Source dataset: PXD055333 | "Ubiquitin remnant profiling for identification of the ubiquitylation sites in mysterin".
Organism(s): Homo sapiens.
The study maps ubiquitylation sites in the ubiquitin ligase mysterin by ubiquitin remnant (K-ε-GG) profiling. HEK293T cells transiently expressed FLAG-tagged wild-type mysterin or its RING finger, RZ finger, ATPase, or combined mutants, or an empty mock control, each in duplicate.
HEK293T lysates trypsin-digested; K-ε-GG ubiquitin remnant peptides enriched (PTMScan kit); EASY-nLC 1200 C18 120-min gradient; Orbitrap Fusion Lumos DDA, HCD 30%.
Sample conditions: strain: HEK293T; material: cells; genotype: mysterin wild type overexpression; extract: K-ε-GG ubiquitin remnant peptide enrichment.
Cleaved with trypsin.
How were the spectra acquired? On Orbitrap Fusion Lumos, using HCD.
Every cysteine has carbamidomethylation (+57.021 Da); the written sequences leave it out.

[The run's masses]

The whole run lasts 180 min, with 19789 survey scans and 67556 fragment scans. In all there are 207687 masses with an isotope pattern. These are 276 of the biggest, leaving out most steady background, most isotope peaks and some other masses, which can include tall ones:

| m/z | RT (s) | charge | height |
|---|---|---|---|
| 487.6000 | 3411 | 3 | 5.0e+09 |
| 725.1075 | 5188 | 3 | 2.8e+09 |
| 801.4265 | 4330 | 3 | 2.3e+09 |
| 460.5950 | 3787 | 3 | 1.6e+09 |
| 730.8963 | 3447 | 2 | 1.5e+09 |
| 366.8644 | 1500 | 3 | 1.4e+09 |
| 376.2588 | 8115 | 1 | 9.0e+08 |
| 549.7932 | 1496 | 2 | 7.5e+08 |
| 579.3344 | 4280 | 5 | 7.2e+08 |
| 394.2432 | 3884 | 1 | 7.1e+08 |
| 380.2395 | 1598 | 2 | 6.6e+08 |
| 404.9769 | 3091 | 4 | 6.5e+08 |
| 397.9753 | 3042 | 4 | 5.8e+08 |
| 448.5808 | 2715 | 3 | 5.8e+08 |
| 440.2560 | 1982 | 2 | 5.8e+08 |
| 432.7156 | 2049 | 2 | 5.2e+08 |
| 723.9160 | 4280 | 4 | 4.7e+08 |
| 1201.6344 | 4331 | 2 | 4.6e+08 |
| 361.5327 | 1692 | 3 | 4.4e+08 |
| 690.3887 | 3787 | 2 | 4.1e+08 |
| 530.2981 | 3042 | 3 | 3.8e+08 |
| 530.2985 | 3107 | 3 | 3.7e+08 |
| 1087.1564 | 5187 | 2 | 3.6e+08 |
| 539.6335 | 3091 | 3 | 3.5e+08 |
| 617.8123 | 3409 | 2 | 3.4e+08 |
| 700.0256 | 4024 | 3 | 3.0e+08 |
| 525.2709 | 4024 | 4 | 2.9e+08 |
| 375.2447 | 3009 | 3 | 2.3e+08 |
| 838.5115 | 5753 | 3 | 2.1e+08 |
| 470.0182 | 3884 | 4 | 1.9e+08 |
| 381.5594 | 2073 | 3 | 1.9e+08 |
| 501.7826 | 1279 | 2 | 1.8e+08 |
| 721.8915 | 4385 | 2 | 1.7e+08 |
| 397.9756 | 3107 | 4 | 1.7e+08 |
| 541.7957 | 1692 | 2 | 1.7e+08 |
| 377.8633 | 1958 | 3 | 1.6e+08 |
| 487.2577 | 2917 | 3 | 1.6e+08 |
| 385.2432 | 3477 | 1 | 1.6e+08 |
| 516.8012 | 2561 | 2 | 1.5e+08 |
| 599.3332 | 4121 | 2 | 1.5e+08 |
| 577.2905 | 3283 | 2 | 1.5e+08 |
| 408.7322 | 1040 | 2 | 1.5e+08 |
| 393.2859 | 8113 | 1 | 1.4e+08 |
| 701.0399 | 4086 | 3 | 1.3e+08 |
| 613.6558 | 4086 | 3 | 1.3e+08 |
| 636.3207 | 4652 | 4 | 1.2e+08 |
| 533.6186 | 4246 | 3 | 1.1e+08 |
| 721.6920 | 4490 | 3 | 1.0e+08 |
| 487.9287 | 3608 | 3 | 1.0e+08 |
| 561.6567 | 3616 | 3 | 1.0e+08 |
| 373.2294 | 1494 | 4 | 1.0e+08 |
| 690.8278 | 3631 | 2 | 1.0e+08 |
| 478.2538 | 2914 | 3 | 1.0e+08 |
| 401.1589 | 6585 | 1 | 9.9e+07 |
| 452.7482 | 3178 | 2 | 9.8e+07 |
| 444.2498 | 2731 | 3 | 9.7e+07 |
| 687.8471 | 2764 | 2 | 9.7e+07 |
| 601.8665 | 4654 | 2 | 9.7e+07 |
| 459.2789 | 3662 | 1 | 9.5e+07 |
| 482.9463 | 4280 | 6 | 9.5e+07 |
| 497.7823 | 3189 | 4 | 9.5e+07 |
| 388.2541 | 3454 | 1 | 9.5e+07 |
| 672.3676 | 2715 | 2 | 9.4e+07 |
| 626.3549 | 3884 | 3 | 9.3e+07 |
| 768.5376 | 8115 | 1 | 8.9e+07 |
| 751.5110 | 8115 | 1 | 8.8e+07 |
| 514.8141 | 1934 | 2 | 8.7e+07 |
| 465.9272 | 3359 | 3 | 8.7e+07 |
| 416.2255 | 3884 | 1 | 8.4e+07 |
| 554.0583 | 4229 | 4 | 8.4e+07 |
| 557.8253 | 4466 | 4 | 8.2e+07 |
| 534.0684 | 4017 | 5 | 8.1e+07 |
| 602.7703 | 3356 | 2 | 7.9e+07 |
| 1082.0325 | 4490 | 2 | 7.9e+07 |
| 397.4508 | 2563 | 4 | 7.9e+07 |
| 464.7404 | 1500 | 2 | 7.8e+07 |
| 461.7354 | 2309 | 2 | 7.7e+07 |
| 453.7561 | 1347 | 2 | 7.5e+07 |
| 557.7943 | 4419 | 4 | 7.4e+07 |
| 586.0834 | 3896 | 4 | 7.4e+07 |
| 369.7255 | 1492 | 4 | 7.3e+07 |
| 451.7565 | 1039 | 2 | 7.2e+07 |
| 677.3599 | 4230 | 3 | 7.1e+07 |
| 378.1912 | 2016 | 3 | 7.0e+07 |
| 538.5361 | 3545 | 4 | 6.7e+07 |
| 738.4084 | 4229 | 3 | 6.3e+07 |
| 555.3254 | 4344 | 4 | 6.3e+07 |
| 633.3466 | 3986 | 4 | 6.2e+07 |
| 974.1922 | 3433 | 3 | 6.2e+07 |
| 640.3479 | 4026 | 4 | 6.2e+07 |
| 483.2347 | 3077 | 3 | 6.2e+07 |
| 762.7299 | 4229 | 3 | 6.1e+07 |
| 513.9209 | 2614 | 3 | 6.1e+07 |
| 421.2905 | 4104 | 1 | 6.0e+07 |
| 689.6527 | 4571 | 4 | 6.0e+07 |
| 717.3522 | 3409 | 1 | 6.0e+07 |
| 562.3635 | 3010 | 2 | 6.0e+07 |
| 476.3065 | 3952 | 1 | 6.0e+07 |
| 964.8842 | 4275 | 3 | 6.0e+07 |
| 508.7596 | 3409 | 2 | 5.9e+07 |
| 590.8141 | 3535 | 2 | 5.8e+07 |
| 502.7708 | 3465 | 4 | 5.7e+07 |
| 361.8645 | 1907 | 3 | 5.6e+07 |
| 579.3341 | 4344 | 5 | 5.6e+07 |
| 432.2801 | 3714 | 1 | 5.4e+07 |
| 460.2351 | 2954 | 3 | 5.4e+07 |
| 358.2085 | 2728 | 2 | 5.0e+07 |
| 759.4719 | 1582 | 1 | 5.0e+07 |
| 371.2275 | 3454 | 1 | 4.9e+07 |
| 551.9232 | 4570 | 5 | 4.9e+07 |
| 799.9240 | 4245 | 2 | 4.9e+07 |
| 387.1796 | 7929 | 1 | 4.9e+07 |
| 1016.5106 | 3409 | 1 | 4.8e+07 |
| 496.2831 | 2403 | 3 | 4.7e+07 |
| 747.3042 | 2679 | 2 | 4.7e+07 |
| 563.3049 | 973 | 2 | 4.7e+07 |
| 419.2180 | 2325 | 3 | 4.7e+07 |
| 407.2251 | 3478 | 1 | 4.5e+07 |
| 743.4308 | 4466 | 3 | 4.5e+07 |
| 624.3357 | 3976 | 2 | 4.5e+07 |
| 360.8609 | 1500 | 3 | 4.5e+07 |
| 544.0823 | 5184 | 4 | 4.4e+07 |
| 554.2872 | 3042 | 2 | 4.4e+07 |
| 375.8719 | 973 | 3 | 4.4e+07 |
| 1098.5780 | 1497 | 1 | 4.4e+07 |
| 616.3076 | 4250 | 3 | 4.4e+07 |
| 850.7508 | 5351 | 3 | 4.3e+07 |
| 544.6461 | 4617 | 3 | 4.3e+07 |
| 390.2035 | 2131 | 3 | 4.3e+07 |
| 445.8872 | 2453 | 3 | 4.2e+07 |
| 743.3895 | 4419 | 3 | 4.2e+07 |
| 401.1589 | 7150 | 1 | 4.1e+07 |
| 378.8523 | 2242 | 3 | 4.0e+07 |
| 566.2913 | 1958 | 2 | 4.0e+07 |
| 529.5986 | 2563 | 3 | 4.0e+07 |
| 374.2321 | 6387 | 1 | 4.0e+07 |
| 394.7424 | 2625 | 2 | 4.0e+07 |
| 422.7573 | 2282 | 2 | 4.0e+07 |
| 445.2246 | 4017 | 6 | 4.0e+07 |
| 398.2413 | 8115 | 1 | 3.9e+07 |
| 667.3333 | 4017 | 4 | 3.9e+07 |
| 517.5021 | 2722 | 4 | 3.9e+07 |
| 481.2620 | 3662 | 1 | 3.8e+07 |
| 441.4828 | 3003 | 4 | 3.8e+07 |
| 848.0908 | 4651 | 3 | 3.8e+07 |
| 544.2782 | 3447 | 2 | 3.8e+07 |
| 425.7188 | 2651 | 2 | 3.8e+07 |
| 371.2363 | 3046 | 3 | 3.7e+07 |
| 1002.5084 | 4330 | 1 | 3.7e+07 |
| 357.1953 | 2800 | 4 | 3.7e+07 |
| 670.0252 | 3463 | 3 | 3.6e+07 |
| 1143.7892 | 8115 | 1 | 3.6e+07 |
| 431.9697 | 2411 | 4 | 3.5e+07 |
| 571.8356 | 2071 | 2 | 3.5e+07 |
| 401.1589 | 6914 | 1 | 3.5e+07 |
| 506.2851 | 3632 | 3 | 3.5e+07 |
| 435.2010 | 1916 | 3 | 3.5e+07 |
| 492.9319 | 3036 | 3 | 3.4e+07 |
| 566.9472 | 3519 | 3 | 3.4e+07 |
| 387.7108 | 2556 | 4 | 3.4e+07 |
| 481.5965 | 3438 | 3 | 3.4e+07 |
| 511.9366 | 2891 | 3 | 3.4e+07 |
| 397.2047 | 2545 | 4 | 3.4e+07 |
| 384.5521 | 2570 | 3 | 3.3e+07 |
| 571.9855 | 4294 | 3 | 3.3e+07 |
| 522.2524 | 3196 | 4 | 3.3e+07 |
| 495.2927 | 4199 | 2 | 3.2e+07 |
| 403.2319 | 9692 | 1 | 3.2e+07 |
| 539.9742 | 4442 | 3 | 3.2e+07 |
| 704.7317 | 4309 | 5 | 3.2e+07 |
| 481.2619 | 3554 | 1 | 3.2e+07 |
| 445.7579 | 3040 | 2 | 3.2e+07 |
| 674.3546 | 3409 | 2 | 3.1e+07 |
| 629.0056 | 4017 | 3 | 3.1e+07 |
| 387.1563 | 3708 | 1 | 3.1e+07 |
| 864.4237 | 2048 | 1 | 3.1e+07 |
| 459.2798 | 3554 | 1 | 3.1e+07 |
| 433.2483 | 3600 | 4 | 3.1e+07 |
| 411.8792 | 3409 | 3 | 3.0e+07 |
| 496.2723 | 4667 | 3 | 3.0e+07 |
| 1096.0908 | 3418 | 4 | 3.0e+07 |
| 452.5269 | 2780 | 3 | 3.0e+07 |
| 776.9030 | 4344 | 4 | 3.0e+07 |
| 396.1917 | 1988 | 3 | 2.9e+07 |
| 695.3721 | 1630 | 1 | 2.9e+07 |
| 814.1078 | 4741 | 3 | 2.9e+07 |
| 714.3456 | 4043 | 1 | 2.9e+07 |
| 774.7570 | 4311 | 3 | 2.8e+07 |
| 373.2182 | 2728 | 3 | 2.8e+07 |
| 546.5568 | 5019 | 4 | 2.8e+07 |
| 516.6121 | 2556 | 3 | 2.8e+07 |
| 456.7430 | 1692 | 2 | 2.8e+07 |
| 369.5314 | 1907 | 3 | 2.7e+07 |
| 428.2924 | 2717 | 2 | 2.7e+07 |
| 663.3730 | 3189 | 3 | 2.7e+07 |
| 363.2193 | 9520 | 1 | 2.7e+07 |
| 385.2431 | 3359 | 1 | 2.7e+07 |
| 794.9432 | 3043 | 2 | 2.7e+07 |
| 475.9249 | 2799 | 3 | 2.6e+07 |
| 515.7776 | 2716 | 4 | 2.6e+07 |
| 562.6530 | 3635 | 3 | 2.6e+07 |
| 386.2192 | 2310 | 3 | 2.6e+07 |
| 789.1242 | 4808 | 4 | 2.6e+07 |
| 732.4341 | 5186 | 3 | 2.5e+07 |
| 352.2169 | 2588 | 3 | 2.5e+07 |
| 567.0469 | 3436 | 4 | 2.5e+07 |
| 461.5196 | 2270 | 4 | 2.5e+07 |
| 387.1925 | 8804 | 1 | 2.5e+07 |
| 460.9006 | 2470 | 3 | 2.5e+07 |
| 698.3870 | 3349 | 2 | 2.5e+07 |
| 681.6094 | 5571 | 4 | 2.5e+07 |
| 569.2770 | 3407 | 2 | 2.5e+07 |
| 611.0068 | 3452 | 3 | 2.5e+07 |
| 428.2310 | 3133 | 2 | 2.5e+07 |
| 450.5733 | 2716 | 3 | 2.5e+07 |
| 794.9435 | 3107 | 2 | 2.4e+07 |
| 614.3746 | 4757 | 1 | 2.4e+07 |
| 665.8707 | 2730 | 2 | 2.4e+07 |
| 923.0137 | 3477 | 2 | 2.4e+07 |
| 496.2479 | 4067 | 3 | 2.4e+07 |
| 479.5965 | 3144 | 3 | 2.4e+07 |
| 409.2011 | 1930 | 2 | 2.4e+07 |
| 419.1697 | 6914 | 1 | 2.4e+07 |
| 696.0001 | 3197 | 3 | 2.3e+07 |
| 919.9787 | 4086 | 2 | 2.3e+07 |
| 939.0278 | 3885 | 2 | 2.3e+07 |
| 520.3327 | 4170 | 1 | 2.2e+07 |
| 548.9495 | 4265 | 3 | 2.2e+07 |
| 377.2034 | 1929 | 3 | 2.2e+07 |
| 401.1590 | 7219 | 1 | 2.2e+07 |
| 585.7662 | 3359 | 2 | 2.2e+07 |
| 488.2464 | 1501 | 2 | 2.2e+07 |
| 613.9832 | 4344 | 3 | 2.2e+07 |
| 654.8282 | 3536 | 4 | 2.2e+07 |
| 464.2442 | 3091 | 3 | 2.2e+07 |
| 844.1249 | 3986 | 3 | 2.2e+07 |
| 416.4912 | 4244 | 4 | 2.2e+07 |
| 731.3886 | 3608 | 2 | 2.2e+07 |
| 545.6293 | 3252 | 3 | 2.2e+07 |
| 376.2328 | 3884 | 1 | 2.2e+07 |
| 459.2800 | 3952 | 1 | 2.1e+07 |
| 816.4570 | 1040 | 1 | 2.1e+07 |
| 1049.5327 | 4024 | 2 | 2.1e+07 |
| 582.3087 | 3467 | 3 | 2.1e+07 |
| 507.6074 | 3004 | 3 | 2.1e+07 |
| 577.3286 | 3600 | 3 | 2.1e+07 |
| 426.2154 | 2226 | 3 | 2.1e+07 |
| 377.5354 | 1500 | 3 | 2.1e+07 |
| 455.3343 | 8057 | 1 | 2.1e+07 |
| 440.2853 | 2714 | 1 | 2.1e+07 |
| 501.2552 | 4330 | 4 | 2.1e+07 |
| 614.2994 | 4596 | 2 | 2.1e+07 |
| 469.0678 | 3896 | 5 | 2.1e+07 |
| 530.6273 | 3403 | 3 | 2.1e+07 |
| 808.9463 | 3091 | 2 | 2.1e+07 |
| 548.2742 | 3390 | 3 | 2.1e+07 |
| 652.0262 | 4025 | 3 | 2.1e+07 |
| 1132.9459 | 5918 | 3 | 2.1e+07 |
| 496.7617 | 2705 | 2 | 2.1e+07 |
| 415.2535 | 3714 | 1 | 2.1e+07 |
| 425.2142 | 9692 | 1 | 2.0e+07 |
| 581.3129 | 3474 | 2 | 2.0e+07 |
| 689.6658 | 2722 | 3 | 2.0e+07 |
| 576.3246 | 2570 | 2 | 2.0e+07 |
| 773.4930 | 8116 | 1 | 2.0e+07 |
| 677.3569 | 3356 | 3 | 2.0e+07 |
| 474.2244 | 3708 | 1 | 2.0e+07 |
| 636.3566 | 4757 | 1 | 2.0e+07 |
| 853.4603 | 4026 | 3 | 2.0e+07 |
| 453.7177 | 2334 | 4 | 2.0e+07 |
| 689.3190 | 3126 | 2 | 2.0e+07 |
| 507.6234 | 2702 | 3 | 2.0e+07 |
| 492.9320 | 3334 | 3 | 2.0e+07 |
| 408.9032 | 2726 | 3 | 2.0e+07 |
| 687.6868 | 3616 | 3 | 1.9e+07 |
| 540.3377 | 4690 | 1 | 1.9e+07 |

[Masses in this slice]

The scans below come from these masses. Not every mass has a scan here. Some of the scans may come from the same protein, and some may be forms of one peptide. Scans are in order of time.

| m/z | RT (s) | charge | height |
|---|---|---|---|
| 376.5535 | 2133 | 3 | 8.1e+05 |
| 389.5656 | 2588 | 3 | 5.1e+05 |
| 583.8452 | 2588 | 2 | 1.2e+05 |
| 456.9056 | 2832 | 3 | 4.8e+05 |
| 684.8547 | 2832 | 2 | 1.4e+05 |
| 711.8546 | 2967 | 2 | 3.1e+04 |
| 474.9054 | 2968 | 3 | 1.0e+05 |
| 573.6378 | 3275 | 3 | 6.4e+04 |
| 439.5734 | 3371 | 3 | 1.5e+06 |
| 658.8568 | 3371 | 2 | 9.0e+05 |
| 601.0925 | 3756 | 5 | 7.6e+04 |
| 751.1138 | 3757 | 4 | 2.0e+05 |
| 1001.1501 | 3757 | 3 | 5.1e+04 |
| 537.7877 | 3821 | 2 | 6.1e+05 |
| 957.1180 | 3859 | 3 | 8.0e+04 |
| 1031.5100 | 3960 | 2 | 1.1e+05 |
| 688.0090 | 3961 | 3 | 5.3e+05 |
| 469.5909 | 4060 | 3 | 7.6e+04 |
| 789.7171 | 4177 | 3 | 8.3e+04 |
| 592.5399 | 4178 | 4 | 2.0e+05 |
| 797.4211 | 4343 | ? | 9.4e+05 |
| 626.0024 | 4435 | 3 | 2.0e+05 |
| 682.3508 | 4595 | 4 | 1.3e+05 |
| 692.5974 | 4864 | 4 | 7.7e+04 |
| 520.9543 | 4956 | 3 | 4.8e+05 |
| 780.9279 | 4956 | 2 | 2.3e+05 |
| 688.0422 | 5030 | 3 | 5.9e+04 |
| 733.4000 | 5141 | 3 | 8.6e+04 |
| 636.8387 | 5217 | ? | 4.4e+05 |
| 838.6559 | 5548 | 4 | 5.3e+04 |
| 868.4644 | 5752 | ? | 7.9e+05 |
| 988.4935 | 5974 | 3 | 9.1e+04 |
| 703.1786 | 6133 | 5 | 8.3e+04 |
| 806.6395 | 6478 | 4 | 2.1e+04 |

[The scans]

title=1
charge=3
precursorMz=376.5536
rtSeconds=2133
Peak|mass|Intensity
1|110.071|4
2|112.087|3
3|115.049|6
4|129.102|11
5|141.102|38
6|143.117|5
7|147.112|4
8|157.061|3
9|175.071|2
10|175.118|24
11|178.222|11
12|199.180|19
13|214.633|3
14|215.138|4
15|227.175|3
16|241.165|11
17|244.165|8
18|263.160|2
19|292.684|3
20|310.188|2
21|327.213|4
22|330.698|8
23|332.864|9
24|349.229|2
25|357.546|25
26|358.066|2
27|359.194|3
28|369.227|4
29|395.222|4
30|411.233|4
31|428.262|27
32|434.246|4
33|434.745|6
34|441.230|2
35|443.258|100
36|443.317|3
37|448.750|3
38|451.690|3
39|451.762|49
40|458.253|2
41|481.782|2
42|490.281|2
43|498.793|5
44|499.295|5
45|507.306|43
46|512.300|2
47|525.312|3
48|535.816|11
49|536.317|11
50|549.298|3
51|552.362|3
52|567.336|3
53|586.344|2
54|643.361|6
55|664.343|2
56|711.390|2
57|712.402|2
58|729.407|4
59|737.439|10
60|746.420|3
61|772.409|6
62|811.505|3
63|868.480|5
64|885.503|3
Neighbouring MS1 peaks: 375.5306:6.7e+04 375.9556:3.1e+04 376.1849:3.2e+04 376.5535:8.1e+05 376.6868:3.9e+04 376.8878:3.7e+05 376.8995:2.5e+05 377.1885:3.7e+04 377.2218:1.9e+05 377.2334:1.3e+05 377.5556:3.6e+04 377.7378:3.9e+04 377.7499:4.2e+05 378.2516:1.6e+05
Candidate: K[GG]MGLRPGVR
Estimated confidence: 80%
Peak assignments: 175.118 = y1, 428.262 = y4, 214.633 = y4++, 292.684 = y5++, 349.229 = y6++, 885.503 = y8, 443.258 = y8++, 411.233 = y4-NH3, 567.336 = y5-NH3, 737.439 = y7-NH3, 369.227 = y7-NH3++, 868.480 = y8-NH3, 434.745 = y8-NH3++, 327.213 = GLR internal, 458.253 = MGLR internal, 112.087 = imm. R-NH3

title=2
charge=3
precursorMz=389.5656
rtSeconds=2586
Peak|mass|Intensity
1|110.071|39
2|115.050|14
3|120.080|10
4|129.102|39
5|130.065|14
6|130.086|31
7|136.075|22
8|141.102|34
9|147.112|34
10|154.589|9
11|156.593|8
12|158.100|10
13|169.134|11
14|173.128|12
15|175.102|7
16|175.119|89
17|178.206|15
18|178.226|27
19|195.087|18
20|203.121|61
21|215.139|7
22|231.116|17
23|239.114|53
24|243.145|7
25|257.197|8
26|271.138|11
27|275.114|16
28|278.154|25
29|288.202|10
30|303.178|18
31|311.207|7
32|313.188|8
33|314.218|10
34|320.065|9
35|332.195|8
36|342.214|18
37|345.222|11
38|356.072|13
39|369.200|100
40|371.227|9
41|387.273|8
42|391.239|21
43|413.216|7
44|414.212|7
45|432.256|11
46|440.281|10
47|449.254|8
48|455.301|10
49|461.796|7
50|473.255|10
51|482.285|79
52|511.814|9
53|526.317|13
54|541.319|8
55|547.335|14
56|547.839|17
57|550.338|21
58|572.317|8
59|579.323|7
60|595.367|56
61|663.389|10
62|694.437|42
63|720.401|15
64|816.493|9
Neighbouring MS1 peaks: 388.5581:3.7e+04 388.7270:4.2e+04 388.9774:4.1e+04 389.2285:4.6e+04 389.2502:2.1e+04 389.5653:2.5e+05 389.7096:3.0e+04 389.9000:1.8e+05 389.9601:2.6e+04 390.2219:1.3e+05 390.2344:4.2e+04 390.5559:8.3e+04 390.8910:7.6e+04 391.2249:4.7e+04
Candidate: MVK[GG]VLLGHR
Estimated confidence: 99%
Peak assignments: 175.119 = y1, 156.593 = y2++, 369.200 = y3, 482.285 = y4, 595.367 = y5, 694.437 = y6, 231.116 = b2, 473.255 = b3, 572.317 = b4, 278.154 = b4-NH3++, 391.239 = b6-NH3++, 203.121 = a2, 195.087 = GH internal, 314.218 = VK[GG]-CO internal, 342.214 = VK[GG] internal, 455.301 = K[GG]VL internal, 110.071 = imm. H

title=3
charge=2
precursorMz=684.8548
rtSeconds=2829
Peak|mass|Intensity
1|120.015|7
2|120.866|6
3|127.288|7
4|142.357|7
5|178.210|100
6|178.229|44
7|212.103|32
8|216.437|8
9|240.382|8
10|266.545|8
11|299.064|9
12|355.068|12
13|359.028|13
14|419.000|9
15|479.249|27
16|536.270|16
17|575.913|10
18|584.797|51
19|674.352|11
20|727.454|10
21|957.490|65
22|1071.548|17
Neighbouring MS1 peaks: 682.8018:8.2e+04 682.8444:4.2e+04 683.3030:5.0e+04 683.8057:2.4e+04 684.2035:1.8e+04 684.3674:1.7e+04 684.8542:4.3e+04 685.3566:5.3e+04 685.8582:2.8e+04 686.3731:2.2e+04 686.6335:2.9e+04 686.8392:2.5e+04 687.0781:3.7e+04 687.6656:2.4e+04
Candidate: LSPNPWQEK[GG]R
Estimated confidence: 90%
Peak assignments: 674.352 = y4, 957.490 = y6, 479.249 = y6++, 536.270 = y7++, 584.797 = y8++

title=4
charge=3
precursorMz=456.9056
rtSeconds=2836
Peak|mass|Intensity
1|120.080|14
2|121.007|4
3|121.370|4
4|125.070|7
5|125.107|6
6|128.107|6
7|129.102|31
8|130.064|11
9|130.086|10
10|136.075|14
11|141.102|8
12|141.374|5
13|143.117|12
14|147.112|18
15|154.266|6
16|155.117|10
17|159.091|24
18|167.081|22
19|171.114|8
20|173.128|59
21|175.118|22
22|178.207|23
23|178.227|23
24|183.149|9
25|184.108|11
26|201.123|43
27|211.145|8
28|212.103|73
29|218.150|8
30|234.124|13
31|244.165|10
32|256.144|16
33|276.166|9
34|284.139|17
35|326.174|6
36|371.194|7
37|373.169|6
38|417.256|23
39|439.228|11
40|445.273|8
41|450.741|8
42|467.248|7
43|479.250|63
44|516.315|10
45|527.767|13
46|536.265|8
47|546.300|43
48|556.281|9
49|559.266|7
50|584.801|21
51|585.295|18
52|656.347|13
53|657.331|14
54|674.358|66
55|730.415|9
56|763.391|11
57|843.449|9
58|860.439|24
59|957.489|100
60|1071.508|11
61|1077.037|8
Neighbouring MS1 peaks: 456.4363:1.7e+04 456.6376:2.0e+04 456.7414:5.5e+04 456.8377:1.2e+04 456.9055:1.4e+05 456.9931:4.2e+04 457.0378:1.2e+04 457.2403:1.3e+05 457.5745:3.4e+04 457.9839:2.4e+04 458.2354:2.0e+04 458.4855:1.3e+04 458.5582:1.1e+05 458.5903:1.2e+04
The same neutral mass as scan 3, at another charge and at about the same time. Shared peaks include scan 3's y4, y6, y6++, y7++ and y8++.
Candidate: LSPNPWQEK[GG]R
Estimated confidence: 99%
Peak assignments: 175.118 = y1, 417.256 = y2, 546.300 = y3, 674.358 = y4, 860.439 = y5, 957.489 = y6, 479.250 = y6++, 536.265 = y7++, 584.801 = y8++, 201.123 = b2, 656.347 = y4-H2O, 657.331 = y4-NH3, 173.128 = a2, 184.108 = PN-CO internal, 212.103 = PN internal, 256.144 = PW-CO internal, 284.139 = PW internal, 159.091 = imm. W

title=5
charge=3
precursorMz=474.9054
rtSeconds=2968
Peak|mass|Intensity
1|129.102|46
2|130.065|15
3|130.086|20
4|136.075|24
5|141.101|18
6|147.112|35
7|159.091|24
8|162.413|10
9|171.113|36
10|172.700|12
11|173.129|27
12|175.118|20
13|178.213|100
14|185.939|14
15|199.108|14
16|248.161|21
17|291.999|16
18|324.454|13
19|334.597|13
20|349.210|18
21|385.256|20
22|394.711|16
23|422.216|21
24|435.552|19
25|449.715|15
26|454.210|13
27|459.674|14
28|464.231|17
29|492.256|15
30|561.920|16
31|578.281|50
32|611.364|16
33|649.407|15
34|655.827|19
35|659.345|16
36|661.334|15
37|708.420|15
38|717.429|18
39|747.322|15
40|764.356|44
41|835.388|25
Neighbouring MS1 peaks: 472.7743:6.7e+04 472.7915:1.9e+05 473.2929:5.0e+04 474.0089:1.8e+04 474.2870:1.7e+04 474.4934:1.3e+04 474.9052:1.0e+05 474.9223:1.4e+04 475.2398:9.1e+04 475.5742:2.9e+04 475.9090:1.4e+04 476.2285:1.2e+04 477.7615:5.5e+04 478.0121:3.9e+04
Candidate: TPFK[GG]AWNDTTK
Estimated confidence: 99%
Peak assignments: 147.112 = y1, 248.161 = y2, 349.210 = y3, 464.231 = y4, 578.281 = y5, 764.356 = y6, 835.388 = y7, 661.334 = y10++, 199.108 = b2, 659.345 = b5, 129.102 = y1-H2O, 130.086 = y1-NH3, 747.322 = y6-NH3, 171.113 = a2, 159.091 = imm. W

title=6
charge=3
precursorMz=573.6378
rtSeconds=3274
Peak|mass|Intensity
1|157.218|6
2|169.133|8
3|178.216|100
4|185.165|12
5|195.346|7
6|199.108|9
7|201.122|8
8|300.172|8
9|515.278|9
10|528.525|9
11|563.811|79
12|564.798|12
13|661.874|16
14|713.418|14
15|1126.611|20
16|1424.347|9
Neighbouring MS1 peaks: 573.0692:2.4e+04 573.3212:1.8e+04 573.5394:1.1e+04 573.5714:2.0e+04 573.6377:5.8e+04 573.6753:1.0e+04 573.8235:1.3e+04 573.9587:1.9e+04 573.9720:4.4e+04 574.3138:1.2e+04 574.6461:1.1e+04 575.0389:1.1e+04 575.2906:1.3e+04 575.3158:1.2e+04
Candidate: [Gln->pyro-Glu]-QSPTPVPTNK[GG]HFIR
Estimated confidence: 60%
Peak assignments: 515.278 = y7++, 1126.611 = y8, 563.811 = y8++, 661.874 = y10++

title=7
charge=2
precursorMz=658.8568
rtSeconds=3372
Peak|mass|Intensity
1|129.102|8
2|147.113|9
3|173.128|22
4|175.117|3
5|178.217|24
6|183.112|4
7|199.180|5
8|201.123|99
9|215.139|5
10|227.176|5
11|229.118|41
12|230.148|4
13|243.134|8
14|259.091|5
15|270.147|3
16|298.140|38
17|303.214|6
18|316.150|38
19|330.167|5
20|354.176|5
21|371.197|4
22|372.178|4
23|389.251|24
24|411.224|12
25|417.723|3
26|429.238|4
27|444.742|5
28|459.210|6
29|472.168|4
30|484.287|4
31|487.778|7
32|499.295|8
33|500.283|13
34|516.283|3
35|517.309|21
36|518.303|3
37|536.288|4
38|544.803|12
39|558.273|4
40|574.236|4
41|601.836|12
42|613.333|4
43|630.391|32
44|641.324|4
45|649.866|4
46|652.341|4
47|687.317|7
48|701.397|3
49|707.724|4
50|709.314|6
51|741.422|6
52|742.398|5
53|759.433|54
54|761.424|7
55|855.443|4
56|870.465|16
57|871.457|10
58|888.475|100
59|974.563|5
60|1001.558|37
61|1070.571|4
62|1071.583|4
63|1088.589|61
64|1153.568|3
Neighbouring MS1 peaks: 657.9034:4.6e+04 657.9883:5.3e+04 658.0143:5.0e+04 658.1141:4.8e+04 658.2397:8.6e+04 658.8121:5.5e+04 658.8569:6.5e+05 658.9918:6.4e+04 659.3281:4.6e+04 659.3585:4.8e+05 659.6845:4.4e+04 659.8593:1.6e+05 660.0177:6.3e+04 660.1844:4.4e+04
Candidate: DLSLEEIQK[GG]K
Estimated confidence: 98%
Peak assignments: 147.113 = y1, 389.251 = y2, 517.309 = y3, 630.391 = y4, 759.433 = y5, 888.475 = y6, 444.742 = y6++, 1001.558 = y7, 1088.589 = y8, 544.803 = y8++, 229.118 = b2, 316.150 = b3, 429.238 = b4, 558.273 = b5, 687.317 = b6, 129.102 = y1-H2O, 499.295 = y3-H2O, 500.283 = y3-NH3, 741.422 = y5-H2O, 742.398 = y5-NH3, 870.465 = y6-H2O, 871.457 = y6-NH3, 1070.571 = y8-H2O, 536.288 = y8-NH3++, 298.140 = b3-H2O, 411.224 = b4-H2O, 1153.568 = b9-NH3, 201.123 = a2, 215.139 = LE-CO internal, 243.134 = LE internal, 259.091 = EE internal, 330.167 = SLE internal, 372.178 = LEE internal, 459.210 = SLEE internal, 484.287 = IQK[GG] internal, 613.333 = EIQK[GG] internal, 1071.583 = y8-H2O iso1

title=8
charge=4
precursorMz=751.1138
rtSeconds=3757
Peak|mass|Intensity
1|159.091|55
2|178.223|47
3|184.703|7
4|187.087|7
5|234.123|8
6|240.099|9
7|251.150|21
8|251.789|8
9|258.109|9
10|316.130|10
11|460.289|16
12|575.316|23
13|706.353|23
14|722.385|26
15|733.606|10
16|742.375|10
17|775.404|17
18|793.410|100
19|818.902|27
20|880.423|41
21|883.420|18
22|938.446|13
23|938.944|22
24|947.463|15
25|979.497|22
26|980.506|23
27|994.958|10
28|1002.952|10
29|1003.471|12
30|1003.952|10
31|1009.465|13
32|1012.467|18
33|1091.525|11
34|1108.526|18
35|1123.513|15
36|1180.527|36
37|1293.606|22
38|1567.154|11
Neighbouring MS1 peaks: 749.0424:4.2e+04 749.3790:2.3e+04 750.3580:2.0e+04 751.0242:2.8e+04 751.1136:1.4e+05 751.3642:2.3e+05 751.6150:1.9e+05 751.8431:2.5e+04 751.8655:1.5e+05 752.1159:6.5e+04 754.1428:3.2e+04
Candidate: LHTIEQAWEQETK[GG]LGNESSMDK[GG]AK
Estimated confidence: 85%
Peak assignments: 460.289 = y3, 575.316 = y4, 706.353 = y5, 880.423 = y7, 1009.465 = y8, 1123.513 = y9, 1180.527 = y10, 1293.606 = y11, 818.902 = y13++, 883.420 = y14++, 947.463 = y15++, 251.150 = b2, 722.385 = b6, 793.410 = b7, 979.497 = b8, 1108.526 = b9, 938.446 = y15-H2O++, 938.944 = y15-NH3++, 1002.952 = y16-H2O++, 1003.471 = y16-NH3++, 775.404 = b7-H2O, 1091.525 = b9-NH3, 240.099 = EQ-H2O internal, 258.109 = EQ internal, 316.130 = WE internal, 159.091 = imm. W, 980.506 = b8 iso1

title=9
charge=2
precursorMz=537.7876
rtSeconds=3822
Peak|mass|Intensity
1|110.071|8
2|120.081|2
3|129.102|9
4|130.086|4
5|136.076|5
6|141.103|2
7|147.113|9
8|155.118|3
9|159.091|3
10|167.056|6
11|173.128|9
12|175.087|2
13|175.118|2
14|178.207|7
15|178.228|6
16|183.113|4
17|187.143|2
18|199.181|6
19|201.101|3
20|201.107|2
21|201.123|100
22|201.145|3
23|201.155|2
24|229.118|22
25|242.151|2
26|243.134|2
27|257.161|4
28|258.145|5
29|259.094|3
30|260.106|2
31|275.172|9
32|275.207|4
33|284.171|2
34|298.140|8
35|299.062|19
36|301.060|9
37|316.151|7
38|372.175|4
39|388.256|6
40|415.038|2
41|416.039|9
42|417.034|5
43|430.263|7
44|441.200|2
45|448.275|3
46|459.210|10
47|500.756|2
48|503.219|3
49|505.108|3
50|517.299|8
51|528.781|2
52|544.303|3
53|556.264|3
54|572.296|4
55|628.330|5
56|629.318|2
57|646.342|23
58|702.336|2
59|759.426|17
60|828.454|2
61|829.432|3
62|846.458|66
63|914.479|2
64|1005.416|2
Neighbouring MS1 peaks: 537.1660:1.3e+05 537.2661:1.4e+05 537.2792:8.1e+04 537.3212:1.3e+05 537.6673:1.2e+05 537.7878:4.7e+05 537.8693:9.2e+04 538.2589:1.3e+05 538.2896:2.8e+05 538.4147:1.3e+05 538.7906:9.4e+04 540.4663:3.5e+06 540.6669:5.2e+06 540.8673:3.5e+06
Compared with scan 7, the neutral mass is about 242.14 Da lighter. The peaks in common include scan 7's b2, b3 and y1. Shifted by that mass: that scan's y3 to 275.172 (y2 here), y4 to 388.256 (y3 here), y5 to 517.299 (y4 here), y6 to 646.342 (y5 here), y7 to 759.426 (y6 here).
Candidate: DLSLEEIQK
Estimated confidence: 99%
Peak assignments: 147.113 = y1, 275.172 = y2, 388.256 = y3, 517.299 = y4, 646.342 = y5, 759.426 = y6, 846.458 = y7, 229.118 = b2, 316.151 = b3, 129.102 = y1-H2O, 130.086 = y1-NH3, 257.161 = y2-H2O, 258.145 = y2-NH3, 628.330 = y5-H2O, 629.318 = y5-NH3, 828.454 = y7-H2O, 829.432 = y7-NH3, 298.140 = b3-H2O, 201.123 = a2, 528.781 = precursor-H2O++, 242.151 = IQ internal, 243.134 = LE internal, 259.094 = EE internal, 372.175 = LEE internal, 459.210 = SLEE internal

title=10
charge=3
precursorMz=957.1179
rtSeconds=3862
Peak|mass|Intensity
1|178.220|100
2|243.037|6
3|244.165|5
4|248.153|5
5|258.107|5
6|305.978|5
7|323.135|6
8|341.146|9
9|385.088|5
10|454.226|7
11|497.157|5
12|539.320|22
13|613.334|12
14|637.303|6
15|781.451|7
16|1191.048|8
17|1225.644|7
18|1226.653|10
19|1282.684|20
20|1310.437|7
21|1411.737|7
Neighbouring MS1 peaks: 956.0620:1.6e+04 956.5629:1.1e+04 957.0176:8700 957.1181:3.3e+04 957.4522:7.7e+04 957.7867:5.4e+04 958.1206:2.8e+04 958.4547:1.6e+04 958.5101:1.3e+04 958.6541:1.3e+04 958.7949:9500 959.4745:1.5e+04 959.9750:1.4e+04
Candidate: EQTLQGAEEDEDLEGPPSYK[GG]PPTPK
Estimated confidence: 90%
Peak assignments: 244.165 = y2, 539.320 = y5, 781.451 = y6, 1225.644 = y10, 613.334 = y10++, 1282.684 = y11, 1411.737 = y12, 258.107 = b2, 1191.048 = y21-NH3++, 341.146 = b3-H2O, 454.226 = b4-H2O, 1226.653 = y10 iso1

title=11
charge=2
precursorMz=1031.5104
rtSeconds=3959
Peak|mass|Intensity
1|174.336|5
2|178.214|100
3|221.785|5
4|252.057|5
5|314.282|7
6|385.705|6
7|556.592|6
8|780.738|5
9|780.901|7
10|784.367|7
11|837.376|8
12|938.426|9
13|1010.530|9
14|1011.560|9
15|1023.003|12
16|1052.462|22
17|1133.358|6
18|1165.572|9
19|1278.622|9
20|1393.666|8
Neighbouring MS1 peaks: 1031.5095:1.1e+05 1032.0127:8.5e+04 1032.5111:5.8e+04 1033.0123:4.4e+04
Candidate: TPLDK[GG]DLINTGICESSGK
Estimated confidence: 90%
Peak assignments: 837.376 = y8, 938.426 = y9, 1052.462 = y10, 1165.572 = y11, 1278.622 = y12, 1393.666 = y13, 1023.003 = precursor-NH3++

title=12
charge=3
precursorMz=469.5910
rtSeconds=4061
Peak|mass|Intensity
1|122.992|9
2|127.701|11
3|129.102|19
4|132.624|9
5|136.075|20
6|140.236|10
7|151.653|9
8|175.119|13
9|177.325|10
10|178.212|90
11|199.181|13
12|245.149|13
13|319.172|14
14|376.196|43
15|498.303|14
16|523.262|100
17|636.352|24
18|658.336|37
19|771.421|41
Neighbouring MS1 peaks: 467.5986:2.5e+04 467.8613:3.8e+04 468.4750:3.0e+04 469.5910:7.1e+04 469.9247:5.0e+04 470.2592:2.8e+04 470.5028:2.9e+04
Candidate: K[GG]AIACLLFGGSR
Estimated confidence: 99%
Peak assignments: 175.119 = y1, 319.172 = y3, 376.196 = y4, 523.262 = y5, 636.352 = y6, 498.303 = b4, 658.336 = b5, 771.421 = b6

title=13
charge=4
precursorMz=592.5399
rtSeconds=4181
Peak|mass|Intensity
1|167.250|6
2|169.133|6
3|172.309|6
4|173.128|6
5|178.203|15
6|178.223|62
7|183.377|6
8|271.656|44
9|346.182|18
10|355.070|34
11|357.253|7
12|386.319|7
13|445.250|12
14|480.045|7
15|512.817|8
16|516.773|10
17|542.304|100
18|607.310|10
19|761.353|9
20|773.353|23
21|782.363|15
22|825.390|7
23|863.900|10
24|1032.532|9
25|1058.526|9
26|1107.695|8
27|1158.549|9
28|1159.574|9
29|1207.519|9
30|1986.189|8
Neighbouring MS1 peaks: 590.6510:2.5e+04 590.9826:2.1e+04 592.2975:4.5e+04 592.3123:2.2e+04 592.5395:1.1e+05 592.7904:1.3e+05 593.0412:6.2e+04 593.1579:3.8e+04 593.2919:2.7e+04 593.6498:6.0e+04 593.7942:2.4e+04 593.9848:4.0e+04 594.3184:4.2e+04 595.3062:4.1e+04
Candidate: TSAK[GG]EEDAFHFVSYVPVNGR
Estimated confidence: 90%
Peak assignments: 346.182 = y3, 445.250 = y4, 542.304 = y5, 271.656 = y5++, 782.363 = b13++, 863.900 = b14++, 773.353 = b13-H2O++

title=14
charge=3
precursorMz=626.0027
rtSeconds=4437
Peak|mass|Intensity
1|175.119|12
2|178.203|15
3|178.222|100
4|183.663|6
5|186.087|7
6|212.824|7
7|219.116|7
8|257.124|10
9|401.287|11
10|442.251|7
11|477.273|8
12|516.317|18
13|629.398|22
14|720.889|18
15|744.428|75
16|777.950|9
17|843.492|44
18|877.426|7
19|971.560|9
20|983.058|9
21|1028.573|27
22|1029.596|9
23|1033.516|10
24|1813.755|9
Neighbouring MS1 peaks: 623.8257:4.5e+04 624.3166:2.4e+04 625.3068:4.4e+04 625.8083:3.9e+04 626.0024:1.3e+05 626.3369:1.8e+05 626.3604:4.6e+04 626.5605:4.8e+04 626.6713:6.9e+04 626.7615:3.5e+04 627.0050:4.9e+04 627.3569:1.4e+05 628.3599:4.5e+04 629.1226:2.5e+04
Candidate: STK[GG]QAFAGQVDLDLLR
Estimated confidence: 99%
Peak assignments: 175.119 = y1, 401.287 = y3, 516.317 = y4, 629.398 = y5, 744.428 = y6, 843.492 = y7, 971.560 = y8, 1028.573 = y9, 1033.516 = b9, 477.273 = y8-H2O++, 186.087 = GQ internal, 257.124 = AGQ internal

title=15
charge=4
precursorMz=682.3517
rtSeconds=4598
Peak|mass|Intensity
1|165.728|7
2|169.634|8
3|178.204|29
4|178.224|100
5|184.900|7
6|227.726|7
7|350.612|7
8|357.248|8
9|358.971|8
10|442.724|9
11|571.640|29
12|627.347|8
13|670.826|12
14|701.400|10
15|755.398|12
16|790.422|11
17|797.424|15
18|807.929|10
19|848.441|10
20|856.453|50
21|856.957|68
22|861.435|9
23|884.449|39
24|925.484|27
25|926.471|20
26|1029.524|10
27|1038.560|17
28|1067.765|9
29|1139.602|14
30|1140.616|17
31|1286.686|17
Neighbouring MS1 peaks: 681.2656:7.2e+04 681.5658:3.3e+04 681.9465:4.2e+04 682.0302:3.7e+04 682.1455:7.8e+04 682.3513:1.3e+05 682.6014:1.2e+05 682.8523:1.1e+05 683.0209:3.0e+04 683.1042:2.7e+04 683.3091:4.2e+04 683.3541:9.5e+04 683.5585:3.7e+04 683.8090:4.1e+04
Candidate: AK[GG]LEAQEMPSQLFTLGASEHSPLK
Estimated confidence: 90%
Peak assignments: 357.248 = y3, 797.424 = y7, 925.484 = y9, 1038.560 = y10, 1139.602 = y11, 1286.686 = y12, 807.929 = y15++, 856.453 = y16++, 627.347 = b5, 755.398 = b6, 884.449 = b7, 442.724 = b7++, 856.957 = y16++ iso1

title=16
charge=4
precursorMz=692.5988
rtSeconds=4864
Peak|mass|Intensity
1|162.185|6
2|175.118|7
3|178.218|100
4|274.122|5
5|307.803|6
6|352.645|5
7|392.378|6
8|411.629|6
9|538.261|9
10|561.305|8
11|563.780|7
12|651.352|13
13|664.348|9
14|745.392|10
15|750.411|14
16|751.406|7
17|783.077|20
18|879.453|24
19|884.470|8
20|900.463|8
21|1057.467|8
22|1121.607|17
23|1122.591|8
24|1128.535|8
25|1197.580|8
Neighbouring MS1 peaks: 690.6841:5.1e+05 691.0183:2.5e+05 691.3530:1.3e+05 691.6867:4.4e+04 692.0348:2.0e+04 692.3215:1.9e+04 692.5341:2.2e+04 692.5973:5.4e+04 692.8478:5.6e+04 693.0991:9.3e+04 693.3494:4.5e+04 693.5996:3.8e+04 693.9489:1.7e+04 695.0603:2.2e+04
Candidate: GSYNPVTHIYTAQDVK[GG]EVIEYAR
Estimated confidence: 90%
Peak assignments: 175.118 = y1, 538.261 = y4, 651.352 = y5, 750.411 = y6, 879.453 = y7, 1121.607 = y8, 561.305 = y8++

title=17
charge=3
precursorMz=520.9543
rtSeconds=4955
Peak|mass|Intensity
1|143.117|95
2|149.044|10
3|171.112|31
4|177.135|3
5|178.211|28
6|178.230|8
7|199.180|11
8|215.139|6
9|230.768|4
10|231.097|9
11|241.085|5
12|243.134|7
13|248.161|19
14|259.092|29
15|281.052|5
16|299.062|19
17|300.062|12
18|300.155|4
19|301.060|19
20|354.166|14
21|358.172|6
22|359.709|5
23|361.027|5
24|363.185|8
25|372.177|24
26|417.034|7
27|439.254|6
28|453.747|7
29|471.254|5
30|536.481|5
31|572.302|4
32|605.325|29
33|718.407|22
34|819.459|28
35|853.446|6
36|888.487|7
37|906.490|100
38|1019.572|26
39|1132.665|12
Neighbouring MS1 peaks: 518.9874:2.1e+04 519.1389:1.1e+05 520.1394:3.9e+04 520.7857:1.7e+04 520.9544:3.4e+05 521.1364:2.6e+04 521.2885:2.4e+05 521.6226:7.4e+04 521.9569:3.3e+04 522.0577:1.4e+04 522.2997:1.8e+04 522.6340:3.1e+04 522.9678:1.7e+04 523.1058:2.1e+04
Candidate: GLEELISTLK[GG]DTK
Estimated confidence: 99%
Peak assignments: 248.161 = y2, 363.185 = y3, 605.325 = y4, 718.407 = y5, 359.709 = y5++, 819.459 = y6, 906.490 = y7, 453.747 = y7++, 1019.572 = y8, 1132.665 = y9, 171.112 = b2, 300.155 = b3, 143.117 = a2, 215.139 = TL internal, 231.097 = EE-CO internal, 243.134 = LE internal, 259.092 = EE internal, 354.166 = LEE-H2O internal, 358.172 = K[GG]D internal, 372.177 = LEE internal, 471.254 = LK[GG]D internal, 572.302 = TLK[GG]D internal

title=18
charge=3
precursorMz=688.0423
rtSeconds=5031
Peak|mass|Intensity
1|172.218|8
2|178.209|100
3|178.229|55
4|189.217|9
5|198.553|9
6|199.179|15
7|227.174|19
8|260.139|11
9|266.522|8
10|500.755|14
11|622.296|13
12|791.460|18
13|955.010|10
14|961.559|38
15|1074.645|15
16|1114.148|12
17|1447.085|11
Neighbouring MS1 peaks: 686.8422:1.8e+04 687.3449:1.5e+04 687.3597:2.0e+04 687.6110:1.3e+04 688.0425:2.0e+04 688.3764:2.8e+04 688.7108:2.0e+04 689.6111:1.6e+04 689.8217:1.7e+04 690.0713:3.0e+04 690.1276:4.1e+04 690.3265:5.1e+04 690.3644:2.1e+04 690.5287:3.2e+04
Candidate: LLLTASGDGCLGIFNIK[GG]R
Estimated confidence: 60%
Peak assignments: 791.460 = y5, 961.559 = y7, 1074.645 = y8, 227.174 = b2, 199.179 = a2

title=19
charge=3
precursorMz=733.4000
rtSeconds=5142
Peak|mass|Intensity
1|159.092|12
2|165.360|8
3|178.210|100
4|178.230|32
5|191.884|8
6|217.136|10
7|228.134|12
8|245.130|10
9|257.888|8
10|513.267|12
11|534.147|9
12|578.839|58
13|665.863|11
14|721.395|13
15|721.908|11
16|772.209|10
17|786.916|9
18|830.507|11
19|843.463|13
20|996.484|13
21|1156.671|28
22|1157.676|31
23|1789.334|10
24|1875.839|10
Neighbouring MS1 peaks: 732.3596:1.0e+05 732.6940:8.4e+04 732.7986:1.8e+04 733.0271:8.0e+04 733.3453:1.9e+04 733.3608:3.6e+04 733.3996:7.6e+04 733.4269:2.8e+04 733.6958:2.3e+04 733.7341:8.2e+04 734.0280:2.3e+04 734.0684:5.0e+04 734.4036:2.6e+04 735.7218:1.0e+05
Candidate: GDINLLMLGDPGTAKSQLLK[GG]
Estimated confidence: 65%
Not ruled out: GDINLLMLGDPGTAK[GG]SQLLK (25%)
Peak assignments (top candidate): 830.507 = y6, 1156.671 = y10, 578.839 = y10++, 721.395 = y13++, 786.916 = y14++, 843.463 = y15++, 513.267 = b5, 1157.676 = y10 iso1

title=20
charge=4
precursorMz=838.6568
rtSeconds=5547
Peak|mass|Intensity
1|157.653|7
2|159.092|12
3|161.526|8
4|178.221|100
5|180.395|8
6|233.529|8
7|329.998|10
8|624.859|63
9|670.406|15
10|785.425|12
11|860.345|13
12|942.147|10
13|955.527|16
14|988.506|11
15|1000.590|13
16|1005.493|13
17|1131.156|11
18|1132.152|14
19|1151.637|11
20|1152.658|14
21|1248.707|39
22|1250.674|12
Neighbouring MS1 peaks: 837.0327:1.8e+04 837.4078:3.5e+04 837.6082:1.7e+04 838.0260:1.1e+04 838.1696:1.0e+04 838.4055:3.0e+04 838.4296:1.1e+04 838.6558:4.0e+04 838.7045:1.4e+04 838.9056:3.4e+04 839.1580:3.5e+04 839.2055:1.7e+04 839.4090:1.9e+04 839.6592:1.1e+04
Candidate: not identified

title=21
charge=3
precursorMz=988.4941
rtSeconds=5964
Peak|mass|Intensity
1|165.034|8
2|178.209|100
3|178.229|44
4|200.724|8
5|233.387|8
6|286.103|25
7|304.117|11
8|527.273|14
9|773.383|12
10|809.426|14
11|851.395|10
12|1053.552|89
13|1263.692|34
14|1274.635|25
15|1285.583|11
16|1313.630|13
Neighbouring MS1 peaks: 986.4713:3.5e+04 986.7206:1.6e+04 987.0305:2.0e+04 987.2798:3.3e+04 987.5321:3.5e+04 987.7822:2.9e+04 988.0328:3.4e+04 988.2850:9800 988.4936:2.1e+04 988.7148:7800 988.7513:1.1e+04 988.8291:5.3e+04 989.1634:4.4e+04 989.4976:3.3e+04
Candidate: DSTLGGK[GG]AFHITNDEPIPFWTFLSR
Estimated confidence: 60%
Peak assignments: 809.426 = y6, 1053.552 = y8, 527.273 = y8++, 1263.692 = y10, 304.117 = b3, 773.383 = b7, 286.103 = b3-H2O

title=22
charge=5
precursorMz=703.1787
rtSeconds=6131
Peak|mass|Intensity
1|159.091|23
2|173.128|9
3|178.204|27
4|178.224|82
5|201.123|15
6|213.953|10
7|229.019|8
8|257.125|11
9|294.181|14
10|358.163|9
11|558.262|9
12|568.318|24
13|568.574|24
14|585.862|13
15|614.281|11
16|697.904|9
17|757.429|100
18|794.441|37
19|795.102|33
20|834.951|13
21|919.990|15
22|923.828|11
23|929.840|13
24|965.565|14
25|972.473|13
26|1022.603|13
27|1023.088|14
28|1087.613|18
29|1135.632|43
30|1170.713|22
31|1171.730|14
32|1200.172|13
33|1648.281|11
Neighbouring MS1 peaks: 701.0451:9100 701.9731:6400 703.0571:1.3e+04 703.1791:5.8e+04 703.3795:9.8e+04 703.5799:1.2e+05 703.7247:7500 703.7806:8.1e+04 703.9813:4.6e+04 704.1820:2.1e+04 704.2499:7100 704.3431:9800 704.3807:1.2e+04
Candidate: GAQVEEIWSLEPENFEK[GG]LKPVHGLIFLFK
Estimated confidence: 50%
Not ruled out: GAQVEEIWSLEPENFEKLK[GG]PVHGLIFLFK (40%)
Peak assignments (top candidate): 294.181 = y2, 1170.713 = y10, 585.862 = y10++, 965.565 = y15++, 1022.603 = y16++, 1135.632 = y18++, 757.429 = y18+++, 1200.172 = y19++, 257.125 = b3, 614.281 = b6, 358.163 = VEE internal, 558.262 = EEIW internal, 159.091 = imm. W

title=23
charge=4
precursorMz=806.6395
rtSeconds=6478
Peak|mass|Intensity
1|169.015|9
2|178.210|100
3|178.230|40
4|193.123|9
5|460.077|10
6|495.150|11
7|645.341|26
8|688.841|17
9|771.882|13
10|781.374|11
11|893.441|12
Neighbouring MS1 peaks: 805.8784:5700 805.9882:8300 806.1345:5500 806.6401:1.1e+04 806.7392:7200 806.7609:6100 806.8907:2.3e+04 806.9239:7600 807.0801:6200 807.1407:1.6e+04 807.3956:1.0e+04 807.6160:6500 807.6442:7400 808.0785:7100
Candidate: LNVFHWHLVDDPSFPYESFTFPELMR
Estimated confidence: 60%
Peak assignments: 645.341 = y5, 893.441 = y7, 688.841 = b11++, 771.882 = b13-H2O++

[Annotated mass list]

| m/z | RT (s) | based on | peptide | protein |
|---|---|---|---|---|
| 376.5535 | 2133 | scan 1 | K[GG]MGLRPGVR (uncertain) | MAGED1 (or a close relative), if the peptide is right |
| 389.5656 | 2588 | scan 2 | MVK[GG]VLLGHR | HERC2 |
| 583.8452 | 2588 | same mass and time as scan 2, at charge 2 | MVK[GG]VLLGHR | HERC2 |
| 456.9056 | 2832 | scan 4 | LSPNPWQEK[GG]R | HERC2 |
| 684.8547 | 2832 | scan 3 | LSPNPWQEK[GG]R | HERC2 |
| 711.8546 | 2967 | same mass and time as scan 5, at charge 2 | TPFK[GG]AWNDTTK | MAGED1 |
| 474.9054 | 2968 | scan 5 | TPFK[GG]AWNDTTK | MAGED1 |
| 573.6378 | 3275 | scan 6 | [Gln->pyro-Glu]-QSPTPVPTNK[GG]HFIR (uncertain) | CEP290, if the peptide is right |
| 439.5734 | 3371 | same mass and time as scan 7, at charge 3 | DLSLEEIQK[GG]K | STMN1 (or a close relative) |
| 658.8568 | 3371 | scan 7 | DLSLEEIQK[GG]K | STMN1 (or a close relative) |
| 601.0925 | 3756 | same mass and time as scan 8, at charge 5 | LHTIEQAWEQETK[GG]LGNESSMDK[GG]AK | CEP290 |
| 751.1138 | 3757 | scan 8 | LHTIEQAWEQETK[GG]LGNESSMDK[GG]AK | CEP290 |
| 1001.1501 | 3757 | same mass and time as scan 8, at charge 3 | LHTIEQAWEQETK[GG]LGNESSMDK[GG]AK | CEP290 |
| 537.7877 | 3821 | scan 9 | DLSLEEIQK | STMN1 (or a close relative) |
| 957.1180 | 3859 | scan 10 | EQTLQGAEEDEDLEGPPSYK[GG]PPTPK | NECTIN2 |
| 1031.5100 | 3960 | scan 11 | TPLDK[GG]DLINTGICESSGK | HERC2 |
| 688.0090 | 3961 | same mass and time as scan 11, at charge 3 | TPLDK[GG]DLINTGICESSGK | HERC2 |
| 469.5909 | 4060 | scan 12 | K[GG]AIACLLFGGSR | MCM5 |
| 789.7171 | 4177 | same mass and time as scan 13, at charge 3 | TSAK[GG]EEDAFHFVSYVPVNGR | UCHL5 |
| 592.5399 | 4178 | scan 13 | TSAK[GG]EEDAFHFVSYVPVNGR | UCHL5 |
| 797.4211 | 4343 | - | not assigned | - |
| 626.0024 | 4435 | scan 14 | STK[GG]QAFAGQVDLDLLR | HERC2 (or a close relative) |
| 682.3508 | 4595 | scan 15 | AK[GG]LEAQEMPSQLFTLGASEHSPLK | NECTIN2 |
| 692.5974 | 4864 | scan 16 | GSYNPVTHIYTAQDVK[GG]EVIEYAR | HEXA |
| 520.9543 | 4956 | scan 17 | GLEELISTLK[GG]DTK | CEP290 |
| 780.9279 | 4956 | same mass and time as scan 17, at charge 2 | GLEELISTLK[GG]DTK | CEP290 |
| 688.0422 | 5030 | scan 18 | LLLTASGDGCLGIFNIK[GG]R (uncertain) | WDR55, if the peptide is right |
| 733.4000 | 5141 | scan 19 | GDINLLMLGDPGTAKSQLLK[GG] (site uncertain) | MCM5 |
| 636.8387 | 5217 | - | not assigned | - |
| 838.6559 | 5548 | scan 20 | not assigned | - |
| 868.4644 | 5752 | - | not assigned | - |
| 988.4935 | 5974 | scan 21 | DSTLGGK[GG]AFHITNDEPIPFWTFLSR (uncertain) | NSDHL, if the peptide is right |
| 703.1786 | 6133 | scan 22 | GAQVEEIWSLEPENFEK[GG]LKPVHGLIFLFK (site uncertain) | UCHL5 |
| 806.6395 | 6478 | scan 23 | LNVFHWHLVDDPSFPYESFTFPELMR (uncertain) | HEXA, if the peptide is right |

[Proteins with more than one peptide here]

- Scans 2, 3, 4, 11 and 14: 4 peptides of E3 ubiquitin-protein ligase HERC2 (HERC2, O95714). These scans cover residues 986-1003, 2302-2317, 3144-3152 and 3461-3470 of its 4834 residues. 1 of the peptides could also come from a close relative.
- Scans 7 and 9: 2 peptides of Stathmin (STMN1, P16949). These scans cover residues 44-53 of its 149 residues. Each could also come from a close relative.
- Scans 8 and 17: 2 peptides of Centrosomal protein of 290 kDa (CEP290, O15078). These scans cover residues 1021-1044 and 1327-1339 of its 2479 residues. Scan 6 may belong here too.
- Scans 10 and 15: 2 peptides of Nectin-2 (NECTIN2, Q92692). These scans cover residues 388-436 of its 538 residues.
- Scans 12 and 19: 2 peptides of DNA replication licensing factor MCM5 (MCM5, P33992). These scans cover residues 351-362 and 373-392 of its 734 residues.
- Scans 13 and 22: 2 peptides of Ubiquitin carboxyl-terminal hydrolase isozyme L5 (UCHL5, Q9Y5K5). These scans cover residues 29-57 and 155-174 of its 329 residues.